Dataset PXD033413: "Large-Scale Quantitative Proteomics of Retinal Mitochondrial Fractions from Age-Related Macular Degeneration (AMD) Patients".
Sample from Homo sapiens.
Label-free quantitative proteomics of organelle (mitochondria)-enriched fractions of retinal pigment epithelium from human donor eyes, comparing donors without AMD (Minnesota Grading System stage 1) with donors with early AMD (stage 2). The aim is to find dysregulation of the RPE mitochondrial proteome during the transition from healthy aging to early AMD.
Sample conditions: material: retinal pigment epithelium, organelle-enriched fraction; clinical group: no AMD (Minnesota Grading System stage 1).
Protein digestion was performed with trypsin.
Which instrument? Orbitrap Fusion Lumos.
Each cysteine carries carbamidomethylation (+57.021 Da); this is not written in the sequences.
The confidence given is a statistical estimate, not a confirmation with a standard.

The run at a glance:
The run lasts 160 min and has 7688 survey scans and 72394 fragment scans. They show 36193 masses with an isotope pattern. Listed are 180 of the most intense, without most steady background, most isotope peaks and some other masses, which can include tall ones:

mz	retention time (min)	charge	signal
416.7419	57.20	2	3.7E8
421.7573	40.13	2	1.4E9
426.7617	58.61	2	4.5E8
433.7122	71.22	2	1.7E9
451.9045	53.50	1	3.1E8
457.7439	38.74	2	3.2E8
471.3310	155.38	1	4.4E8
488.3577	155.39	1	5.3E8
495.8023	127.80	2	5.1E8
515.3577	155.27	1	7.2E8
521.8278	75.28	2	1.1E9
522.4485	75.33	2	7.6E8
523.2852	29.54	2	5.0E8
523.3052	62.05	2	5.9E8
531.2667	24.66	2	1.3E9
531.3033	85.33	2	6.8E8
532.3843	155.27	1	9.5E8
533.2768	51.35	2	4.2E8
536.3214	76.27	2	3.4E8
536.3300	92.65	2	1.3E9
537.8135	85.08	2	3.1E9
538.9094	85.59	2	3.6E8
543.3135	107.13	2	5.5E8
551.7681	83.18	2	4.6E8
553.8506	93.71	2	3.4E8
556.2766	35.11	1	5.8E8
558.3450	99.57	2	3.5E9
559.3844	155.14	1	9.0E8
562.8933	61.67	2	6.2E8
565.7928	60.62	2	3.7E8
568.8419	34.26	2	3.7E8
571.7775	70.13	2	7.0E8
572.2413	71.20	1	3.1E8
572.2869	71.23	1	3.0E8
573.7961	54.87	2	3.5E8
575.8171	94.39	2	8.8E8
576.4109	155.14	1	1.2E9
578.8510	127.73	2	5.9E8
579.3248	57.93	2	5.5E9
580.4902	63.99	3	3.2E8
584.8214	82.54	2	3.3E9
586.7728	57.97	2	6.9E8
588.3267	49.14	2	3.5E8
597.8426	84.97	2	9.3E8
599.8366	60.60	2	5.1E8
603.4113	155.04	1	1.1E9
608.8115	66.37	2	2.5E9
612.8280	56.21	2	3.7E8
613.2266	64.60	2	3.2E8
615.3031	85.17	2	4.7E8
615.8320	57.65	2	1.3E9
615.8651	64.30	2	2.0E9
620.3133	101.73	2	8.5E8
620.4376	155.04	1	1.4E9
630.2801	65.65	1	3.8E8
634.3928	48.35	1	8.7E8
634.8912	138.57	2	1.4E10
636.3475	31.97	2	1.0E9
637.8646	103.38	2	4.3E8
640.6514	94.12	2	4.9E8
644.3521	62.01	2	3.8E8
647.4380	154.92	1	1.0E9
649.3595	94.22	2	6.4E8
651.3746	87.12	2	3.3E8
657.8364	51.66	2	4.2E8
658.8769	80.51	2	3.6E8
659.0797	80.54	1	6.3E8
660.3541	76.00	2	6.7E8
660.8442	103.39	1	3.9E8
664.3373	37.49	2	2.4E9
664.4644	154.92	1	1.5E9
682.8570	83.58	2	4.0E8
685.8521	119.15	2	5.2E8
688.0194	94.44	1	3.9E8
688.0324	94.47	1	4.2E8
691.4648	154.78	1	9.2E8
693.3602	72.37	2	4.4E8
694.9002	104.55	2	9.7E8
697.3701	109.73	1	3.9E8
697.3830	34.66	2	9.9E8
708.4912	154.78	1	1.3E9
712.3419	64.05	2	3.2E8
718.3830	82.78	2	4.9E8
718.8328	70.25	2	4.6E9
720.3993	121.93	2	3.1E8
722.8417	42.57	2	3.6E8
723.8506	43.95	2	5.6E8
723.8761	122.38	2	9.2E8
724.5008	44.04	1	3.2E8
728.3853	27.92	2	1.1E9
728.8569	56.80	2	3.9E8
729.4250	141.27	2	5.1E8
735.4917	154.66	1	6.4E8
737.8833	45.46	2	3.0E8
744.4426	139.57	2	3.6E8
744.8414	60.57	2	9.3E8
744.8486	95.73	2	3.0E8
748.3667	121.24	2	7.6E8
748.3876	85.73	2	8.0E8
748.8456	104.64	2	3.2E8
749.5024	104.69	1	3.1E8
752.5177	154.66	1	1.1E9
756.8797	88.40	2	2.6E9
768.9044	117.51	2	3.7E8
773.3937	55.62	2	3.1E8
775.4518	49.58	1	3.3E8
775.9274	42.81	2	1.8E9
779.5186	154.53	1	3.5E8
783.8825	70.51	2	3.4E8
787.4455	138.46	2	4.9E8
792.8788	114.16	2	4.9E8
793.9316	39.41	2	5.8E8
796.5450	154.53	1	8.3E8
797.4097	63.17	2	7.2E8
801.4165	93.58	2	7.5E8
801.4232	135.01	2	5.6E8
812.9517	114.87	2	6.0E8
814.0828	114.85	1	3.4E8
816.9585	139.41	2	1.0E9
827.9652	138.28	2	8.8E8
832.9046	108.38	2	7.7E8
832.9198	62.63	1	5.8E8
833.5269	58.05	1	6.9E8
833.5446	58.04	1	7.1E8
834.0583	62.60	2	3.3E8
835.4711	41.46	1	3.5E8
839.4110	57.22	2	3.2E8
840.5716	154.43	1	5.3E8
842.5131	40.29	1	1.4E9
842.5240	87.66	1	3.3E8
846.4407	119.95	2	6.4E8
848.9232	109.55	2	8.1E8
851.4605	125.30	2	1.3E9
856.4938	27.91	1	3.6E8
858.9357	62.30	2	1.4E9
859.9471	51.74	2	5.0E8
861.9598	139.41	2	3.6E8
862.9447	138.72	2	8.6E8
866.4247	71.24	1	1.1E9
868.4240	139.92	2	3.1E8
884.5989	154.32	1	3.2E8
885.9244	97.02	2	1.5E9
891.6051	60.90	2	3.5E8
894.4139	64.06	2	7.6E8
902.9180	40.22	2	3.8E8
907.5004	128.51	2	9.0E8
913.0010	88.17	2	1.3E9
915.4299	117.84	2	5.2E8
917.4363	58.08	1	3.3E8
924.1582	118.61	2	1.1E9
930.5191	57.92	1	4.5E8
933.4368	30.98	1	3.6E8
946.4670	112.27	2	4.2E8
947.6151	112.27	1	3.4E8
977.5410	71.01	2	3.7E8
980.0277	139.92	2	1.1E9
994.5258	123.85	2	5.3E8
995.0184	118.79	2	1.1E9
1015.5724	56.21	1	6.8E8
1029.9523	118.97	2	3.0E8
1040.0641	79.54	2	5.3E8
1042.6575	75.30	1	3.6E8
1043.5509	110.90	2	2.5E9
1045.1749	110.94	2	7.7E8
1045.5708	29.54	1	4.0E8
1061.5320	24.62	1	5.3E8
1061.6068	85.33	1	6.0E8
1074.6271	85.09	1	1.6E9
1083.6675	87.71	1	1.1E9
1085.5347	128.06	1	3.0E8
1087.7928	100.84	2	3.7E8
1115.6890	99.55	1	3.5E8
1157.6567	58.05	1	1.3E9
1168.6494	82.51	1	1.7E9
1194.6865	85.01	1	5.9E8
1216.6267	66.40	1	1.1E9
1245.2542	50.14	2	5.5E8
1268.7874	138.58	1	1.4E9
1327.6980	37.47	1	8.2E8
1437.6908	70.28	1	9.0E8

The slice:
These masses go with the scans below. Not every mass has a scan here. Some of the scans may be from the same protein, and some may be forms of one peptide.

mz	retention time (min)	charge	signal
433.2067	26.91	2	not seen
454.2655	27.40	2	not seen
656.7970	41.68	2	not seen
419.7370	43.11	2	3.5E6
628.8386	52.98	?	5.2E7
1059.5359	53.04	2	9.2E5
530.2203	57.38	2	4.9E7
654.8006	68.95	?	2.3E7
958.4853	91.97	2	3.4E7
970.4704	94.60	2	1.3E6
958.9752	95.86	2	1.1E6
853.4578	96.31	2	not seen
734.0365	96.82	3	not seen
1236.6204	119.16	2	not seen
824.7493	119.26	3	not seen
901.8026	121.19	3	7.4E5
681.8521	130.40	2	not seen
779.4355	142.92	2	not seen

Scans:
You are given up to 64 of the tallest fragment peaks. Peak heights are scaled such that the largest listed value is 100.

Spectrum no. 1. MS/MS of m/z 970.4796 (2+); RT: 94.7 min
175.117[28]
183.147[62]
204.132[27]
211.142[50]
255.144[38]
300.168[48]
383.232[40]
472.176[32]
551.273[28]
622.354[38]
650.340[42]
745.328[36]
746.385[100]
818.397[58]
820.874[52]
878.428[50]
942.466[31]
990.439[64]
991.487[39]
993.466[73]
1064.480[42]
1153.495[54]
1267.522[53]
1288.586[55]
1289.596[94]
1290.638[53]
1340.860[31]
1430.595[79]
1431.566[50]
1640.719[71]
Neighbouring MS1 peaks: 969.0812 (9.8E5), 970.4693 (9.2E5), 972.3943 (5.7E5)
Putative peptide: unassigned

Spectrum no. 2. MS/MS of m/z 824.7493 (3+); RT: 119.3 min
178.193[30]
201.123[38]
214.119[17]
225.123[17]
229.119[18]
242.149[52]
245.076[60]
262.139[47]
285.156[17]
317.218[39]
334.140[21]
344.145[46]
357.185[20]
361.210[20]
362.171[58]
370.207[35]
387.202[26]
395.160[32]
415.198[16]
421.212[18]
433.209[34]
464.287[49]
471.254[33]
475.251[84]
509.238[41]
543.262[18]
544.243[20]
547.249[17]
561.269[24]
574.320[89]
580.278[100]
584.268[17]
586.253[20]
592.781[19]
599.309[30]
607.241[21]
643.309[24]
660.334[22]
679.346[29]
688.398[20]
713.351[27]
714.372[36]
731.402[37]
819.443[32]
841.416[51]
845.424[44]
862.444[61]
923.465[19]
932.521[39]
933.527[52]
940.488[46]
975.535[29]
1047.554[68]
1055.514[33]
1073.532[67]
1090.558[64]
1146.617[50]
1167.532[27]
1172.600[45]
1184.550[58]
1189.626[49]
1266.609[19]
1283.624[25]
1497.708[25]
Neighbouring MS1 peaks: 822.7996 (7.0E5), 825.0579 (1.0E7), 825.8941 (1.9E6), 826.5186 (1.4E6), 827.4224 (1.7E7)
Putative peptide: LQQTQNQVDEVVDIMR[Deamidated]VNVDK 90%
Labelled peaks:
internal EV-CO	201.123
internal VN	214.119
b2-NH3	225.123
internal EV	229.119
b2	242.149
internal DE	245.076
y2	262.139
internal VDE	344.145
y3	361.210
b3	370.207
b4	471.254
y4	475.251
y5	574.320
b5	599.309
b6	713.351
y6-NH3	714.372
y6	731.402
b7	841.416
y7-NH3	845.424
y7	862.444
b8-NH3	923.465
b8	940.488
y8	975.535
b9	1055.514
y9-NH3	1073.532
y9	1090.558
b10-NH3	1167.532
y10-NH3	1172.600
b10	1184.550
y10	1189.626
b11-NH3	1266.609
b11	1283.624
b13	1497.708

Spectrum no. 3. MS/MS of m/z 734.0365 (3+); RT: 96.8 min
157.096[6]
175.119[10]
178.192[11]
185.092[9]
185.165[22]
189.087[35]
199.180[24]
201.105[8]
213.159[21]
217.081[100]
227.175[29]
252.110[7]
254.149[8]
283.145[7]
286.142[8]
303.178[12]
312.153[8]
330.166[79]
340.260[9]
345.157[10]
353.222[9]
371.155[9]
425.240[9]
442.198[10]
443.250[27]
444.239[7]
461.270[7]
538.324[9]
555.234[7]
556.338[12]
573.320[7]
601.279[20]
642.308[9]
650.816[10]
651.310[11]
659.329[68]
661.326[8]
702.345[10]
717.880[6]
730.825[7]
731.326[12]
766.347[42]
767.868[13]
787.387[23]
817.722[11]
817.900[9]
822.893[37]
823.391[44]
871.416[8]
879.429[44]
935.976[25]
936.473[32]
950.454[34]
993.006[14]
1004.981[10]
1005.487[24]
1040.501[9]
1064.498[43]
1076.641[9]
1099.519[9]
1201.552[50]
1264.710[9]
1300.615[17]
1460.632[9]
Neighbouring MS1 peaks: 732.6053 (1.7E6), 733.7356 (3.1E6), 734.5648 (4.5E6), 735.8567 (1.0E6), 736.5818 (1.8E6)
Putative peptide: SQ[Deamidated]LLLLACVHNYQPCVQR 98%
Labelled peaks:
y1	175.119
a2	189.087
internal LL-CO	199.180
b2	217.081
internal LL	227.175
internal HN	252.110
y2	303.178
b3-H2O	312.153
b3	330.166
internal LLL	340.260
internal LAC	345.157
b4-H2O	425.240
b4	443.250
b5-H2O	538.324
b5	556.338
y9 2+	601.279
y5-NH3	642.308
y10 2+	650.816
y5	659.329
y11 2+	730.825
y11 2+ 13C	731.326
y12 2+	766.347
y6	787.387
y13 2+	822.893
y13 2+ 13C	823.391
y14 2+	879.429
y15 2+	935.976
y15 2+ 13C	936.473
y7	950.454
b17-NH3 2+	1004.981
y8	1064.498
y9	1201.552
y10	1300.615
y11	1460.632

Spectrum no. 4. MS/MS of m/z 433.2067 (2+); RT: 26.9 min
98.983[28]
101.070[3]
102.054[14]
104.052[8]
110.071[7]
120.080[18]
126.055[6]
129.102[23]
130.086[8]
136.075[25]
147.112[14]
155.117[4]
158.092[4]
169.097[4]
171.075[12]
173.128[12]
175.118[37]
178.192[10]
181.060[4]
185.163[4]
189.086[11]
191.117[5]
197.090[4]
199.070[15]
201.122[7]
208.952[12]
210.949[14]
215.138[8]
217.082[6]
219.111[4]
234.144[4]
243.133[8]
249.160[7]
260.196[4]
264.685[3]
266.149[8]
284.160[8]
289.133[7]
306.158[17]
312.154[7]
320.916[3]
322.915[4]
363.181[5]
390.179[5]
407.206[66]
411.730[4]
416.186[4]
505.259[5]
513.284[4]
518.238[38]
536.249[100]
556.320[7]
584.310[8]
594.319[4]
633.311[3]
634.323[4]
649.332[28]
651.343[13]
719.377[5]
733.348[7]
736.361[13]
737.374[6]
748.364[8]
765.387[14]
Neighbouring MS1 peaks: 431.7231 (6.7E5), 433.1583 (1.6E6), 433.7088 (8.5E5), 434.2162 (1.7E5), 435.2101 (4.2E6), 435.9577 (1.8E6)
Putative peptide: ESIETMR 99%
Labelled peaks:
a1	102.054
immonium M	104.052
y1-NH3	158.092
internal SI-CO	173.128
y1	175.118
a2	189.086
b2-H2O	199.070
internal SI	201.122
internal IE-CO	215.138
b2	217.082
internal IE	243.133
y2-NH3	289.133
y2	306.158
b3-H2O	312.154
y3-NH3	390.179
y3	407.206
y4-H2O	518.238
y4	536.249
y5	649.332
y6	736.361

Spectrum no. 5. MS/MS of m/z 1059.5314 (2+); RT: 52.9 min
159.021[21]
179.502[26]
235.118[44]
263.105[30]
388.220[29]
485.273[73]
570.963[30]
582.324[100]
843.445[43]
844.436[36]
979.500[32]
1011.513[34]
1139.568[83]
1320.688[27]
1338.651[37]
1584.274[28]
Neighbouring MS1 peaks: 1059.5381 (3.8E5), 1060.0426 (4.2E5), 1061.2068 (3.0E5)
Putative peptide: DFVAPHLAQPTGSQSPPPGSK 90%
Labelled peaks:
internal PH	235.118
b2	263.105
y4	388.220
y5	485.273
y6	582.324
y17 2+	843.445
b9	979.500
y12	1139.568
y14	1338.651

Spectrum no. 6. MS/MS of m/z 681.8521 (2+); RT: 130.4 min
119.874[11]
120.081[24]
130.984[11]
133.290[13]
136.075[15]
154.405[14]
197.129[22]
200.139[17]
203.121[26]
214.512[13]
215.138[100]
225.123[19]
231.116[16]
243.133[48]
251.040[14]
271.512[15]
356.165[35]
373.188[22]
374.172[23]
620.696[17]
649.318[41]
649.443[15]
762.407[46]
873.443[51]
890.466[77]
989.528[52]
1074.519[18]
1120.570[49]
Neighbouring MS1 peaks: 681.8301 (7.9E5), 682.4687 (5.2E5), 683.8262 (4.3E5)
Putative peptide: ELMVQLEELMK 99%
Labelled peaks:
internal MV-CO	203.121
a2	215.138
b2-H2O	225.123
internal MV	231.116
b2	243.133
b3-H2O	356.165
y6-NH3 2+	373.188
b3	374.172
y5	649.318
y6	762.407
y7-NH3	873.443
y7	890.466
y8	989.528
y9	1120.570

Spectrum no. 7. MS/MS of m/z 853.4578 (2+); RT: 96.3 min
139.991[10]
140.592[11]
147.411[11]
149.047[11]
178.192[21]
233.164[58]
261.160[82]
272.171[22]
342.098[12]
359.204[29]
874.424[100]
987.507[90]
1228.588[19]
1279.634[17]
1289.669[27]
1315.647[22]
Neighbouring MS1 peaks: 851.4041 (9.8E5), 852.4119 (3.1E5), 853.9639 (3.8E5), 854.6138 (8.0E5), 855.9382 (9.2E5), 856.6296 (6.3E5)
Putative peptide: LFISTRLGTDEISPR with an M+1 precursor 70%; alternatively other 30%
Labelled peaks:
a2	233.164
b2	261.160
y2	272.171
y3	359.204
y8	874.424
y9	987.507

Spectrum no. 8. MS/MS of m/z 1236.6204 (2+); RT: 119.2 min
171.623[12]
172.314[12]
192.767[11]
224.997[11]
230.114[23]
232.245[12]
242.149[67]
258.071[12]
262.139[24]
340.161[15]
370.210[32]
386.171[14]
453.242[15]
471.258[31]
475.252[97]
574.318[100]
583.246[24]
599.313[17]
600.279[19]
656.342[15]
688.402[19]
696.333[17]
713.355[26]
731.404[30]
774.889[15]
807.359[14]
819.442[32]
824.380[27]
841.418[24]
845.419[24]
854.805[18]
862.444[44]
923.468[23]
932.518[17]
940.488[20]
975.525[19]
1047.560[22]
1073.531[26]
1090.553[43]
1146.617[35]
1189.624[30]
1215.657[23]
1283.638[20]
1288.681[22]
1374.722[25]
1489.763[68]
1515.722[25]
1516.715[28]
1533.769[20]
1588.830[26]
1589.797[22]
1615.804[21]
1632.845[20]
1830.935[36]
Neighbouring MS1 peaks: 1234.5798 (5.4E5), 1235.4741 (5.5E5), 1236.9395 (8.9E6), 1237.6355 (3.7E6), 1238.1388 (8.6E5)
Same neutral mass as scan 2, at another charge and at about the same time. Recurring here: scan 2's y2, y4, y5, y6, y7, y8, y9 and y10.
Putative peptide: LQQTQNQVDEVVDIMR[Deamidated]VNVDK 90%
Labelled peaks:
internal QT	230.114
b2	242.149
y2	262.139
b3	370.210
b4-H2O	453.242
b4	471.258
y4	475.252
y5	574.318
b5	599.313
b6-NH3	696.333
b6	713.355
y6	731.404
b7-NH3	824.380
b7	841.418
y7-NH3	845.419
y7	862.444
b8-NH3	923.468
b8	940.488
y8	975.525
y9-NH3	1073.531
y9	1090.553
y10	1189.624
b11	1283.638
y11	1288.681
y13-NH3	1515.722
y13-NH3 13C	1516.715

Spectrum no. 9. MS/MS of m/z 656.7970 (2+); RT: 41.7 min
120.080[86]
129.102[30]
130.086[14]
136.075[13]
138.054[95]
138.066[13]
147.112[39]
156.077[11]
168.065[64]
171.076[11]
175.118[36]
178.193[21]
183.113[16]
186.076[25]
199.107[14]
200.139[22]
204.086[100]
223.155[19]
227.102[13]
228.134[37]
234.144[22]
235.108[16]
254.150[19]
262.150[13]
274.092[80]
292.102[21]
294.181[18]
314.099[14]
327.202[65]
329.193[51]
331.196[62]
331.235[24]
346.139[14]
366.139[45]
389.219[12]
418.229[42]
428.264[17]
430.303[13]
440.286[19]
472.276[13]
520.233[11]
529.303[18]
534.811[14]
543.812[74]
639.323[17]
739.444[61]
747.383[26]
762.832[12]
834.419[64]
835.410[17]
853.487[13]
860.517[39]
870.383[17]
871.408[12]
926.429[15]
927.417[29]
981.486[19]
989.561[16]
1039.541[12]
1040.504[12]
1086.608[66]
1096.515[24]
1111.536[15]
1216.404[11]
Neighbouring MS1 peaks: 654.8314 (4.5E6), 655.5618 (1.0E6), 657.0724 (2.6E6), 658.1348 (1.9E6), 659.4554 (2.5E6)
Putative peptide: ESDFSDTLSPSK 99%
Labelled peaks:
immonium F	120.080
y1-H2O	129.102
y1-NH3	130.086
y1	147.112
y2	234.144
b3-H2O	314.099
y3	331.196
y4	418.229
y7	747.383
y8	834.419
y9	981.486
y10	1096.515

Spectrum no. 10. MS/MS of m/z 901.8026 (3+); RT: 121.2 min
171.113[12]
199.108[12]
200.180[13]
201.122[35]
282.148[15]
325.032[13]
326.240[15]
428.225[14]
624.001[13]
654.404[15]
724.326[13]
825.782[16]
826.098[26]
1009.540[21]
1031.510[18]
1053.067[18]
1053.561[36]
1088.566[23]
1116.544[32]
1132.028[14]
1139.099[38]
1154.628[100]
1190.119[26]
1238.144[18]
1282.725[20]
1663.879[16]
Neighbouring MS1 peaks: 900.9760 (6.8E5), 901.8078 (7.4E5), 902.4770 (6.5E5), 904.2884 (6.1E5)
Putative peptide: EVPTTASSYVDSALKPLFQLQSGHK 90%
Labelled peaks:
internal PT-CO	171.113
internal PT	199.108
a2	201.122
y4	428.225
y18 2+	1009.540
y19 2+	1053.067
y19 2+ 13C	1053.561
y20 2+	1088.566
y21 2+	1139.099
y10	1154.628
y23 2+	1238.144
y11	1282.725

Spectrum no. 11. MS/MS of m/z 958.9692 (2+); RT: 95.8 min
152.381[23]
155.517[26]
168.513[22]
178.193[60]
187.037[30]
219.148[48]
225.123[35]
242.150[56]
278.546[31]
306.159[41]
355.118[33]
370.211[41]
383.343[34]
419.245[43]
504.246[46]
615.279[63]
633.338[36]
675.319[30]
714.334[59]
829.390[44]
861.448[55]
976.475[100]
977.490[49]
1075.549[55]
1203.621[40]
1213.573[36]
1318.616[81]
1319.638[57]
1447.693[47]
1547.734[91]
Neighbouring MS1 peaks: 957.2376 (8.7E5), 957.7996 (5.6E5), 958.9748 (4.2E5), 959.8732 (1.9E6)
Putative peptide: LQQTQN[Deamidated]QVDEVVDIMR 98%
Labelled peaks:
b2-NH3	225.123
b2	242.150
y2	306.159
b3	370.211
y3	419.245
y5	633.338
b6	714.334
y14-H2O 2+	829.390
y7	861.448
y8	976.475
y9	1075.549
y10	1203.621
y11	1318.616
y13	1547.734

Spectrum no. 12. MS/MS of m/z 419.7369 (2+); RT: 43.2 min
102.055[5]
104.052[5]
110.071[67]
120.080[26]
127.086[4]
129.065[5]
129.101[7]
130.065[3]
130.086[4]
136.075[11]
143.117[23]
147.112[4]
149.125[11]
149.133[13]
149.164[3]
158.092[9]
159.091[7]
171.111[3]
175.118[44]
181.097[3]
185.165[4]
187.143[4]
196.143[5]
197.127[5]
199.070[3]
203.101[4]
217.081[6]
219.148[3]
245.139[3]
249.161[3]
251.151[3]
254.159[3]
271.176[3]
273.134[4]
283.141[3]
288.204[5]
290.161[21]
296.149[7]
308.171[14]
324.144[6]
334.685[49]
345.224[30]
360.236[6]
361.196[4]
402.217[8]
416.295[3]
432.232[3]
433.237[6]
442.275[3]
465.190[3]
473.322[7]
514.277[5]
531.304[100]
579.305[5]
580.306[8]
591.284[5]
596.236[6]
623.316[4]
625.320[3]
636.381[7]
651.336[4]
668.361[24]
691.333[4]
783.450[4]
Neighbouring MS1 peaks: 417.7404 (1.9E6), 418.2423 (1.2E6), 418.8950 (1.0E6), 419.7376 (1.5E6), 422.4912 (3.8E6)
Putative peptide: GLHWGLR 99%
Labelled peaks:
immonium H	110.071
a2	143.117
y1-NH3	158.092
immonium W	159.091
b2	171.111
y1	175.118
internal LH	251.151
y2-NH3	271.176
y2	288.204
b3-H2O	290.161
internal HW-CO	296.149
b3	308.171
internal HW	324.144
y5 2+	334.685
y3	345.224
y4-NH3	514.277
y4	531.304
y5-NH3	651.336
y5	668.361

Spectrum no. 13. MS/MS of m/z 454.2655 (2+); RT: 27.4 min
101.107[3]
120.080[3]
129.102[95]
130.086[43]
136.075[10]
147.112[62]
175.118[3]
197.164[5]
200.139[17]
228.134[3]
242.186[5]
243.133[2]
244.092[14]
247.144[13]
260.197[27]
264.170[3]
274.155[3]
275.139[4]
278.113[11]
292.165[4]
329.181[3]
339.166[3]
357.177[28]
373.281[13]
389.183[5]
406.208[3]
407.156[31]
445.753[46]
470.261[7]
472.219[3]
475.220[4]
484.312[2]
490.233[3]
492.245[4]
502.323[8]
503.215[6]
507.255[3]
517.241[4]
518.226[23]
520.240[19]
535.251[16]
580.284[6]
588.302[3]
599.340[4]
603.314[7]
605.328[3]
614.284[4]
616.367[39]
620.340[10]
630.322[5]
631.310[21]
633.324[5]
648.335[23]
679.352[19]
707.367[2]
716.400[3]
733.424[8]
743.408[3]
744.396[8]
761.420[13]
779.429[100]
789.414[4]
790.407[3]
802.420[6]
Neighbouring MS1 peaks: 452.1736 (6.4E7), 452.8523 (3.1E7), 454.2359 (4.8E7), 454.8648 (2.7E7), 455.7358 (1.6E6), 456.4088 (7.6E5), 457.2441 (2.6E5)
Putative peptide: KYNELLK 99%
Labelled peaks:
a1	101.107
y1-H2O	129.102
y1-NH3	130.086
immonium Y	136.075
y1	147.112
y2-H2O	242.186
internal EL	243.133
internal NE	244.092
y2	260.197
a2	264.170
b2-H2O	274.155
b2-NH3	275.139
internal YN	278.113
b2	292.165
internal NEL-H2O	339.166
internal NEL	357.177
y3	373.281
b3-NH3	389.183
b3	406.208
internal YNE	407.156
precursor-NH3 2+	445.753
internal NELL	470.261
y4-H2O	484.312
y4	502.323
a4	507.255
b4-H2O	517.241
b4-NH3	518.226
internal YNEL	520.240
b4	535.251
y5-NH3	599.340
y5	616.367
a5	620.340
b5-H2O	630.322
b5-NH3	631.310
b5	648.335
a6	733.424
b6-H2O	743.408
b6-NH3	744.396
b6	761.420
y6	779.429

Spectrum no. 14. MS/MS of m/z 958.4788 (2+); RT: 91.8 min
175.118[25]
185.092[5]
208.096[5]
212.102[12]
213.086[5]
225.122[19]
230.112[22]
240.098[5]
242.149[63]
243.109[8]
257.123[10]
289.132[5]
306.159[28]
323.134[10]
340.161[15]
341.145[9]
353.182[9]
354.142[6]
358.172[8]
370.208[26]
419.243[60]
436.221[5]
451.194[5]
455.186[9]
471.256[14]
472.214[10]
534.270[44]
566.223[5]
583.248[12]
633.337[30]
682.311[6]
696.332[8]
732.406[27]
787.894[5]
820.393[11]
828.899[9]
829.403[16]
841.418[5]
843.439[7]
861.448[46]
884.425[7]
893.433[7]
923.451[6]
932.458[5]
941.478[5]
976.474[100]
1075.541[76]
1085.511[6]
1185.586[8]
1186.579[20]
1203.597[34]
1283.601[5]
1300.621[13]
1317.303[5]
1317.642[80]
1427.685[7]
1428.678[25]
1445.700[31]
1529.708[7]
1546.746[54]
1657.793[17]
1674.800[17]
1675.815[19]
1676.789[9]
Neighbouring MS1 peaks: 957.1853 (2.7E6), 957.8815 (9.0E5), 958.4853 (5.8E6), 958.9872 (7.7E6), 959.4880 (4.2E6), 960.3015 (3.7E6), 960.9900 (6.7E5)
Against scan 11, this peptide measures about 0.98 Da lighter. The peaks in common include scan 11's b3, y2, y3, y5, y7, y8, y9 and y10. Moved by the same mass: that scan's y11 to 1317.642, y13 to 1546.746.
Putative peptide: LQQTQNQVDEVVDIMR 99%
Labelled peaks:
y1	175.118
internal QT-H2O	212.102
b2-NH3	225.122
internal QT	230.112
b2	242.149
internal QN	243.109
internal QQ	257.123
y2-NH3	289.132
y2	306.159
internal QQT-H2O	340.161
b3-NH3	353.182
internal QQT	358.172
b3	370.208
y3	419.243
b4	471.256
internal QTQN	472.214
y4	534.270
y5	633.337
b6-NH3	696.332
y6	732.406
y14-H2O 2+	828.899
y14-H2O 2+ 13C	829.403
b7	841.418
y7-H2O	843.439
y7	861.448
b8-NH3	923.451
y8	976.474
y9	1075.541
y10-H2O	1185.586
y10-NH3	1186.579
y10	1203.597
y11-NH3	1300.621
y11	1317.642
y12-H2O	1427.685
y12-NH3	1428.678
y12	1445.700
y13	1546.746
y14-NH3	1657.793
y14	1674.800
y14 13C	1675.815

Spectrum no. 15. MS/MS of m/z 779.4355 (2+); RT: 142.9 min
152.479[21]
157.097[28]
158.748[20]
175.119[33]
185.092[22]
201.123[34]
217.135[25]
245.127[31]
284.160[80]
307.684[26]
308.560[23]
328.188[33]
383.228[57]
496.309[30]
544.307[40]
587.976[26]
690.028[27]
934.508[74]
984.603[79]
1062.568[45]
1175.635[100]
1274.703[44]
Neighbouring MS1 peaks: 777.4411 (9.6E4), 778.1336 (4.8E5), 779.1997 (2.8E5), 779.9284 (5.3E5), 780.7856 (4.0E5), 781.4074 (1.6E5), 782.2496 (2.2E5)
Putative peptide: SPVVLQSILSLMDR 90%
Labelled peaks:
a2	157.097
y1	175.119
b2	185.092
internal SI	201.123
b3	284.160
b4	383.228
b5	496.309
y8	934.508
y9	1062.568
y10	1175.635
y11	1274.703

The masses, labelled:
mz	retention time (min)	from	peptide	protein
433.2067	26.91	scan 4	ESIETMR	TMED1
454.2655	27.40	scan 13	KYNELLK	CLU
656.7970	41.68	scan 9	ESDFSDTLSPSK	SLMAP
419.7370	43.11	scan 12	GLHWGLR	TLCD2
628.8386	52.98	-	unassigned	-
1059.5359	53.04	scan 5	DFVAPHLAQPTGSQSPPPGSK	TBRG4
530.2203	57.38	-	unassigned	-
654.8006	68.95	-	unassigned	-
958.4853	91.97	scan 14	LQQTQNQVDEVVDIMR	VAMP3
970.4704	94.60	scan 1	unassigned	-
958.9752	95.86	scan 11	LQQTQN[Deamidated]QVDEVVDIMR	VAMP3
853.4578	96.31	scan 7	LFISTRLGTDEISPR with an M+1 precursor (uncertain)	MYO1C, if the peptide is right
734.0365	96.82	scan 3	SQ[Deamidated]LLLLACVHNYQPCVQR	ERAP1
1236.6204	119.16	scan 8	LQQTQNQVDEVVDIMR[Deamidated]VNVDK	VAMP3
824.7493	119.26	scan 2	LQQTQNQVDEVVDIMR[Deamidated]VNVDK	VAMP3
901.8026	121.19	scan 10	EVPTTASSYVDSALKPLFQLQSGHK	COG2
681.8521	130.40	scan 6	ELMVQLEELMK	DTNB
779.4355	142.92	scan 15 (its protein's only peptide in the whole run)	SPVVLQSILSLMDR	FAM118A (rests on one peptide)

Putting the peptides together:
- Scans 2, 8, 11 and 14: 2 peptides of Vesicle-associated membrane protein 3 (VAMP3, Q15836). These scans cover residues 15-35 of its 100 residues.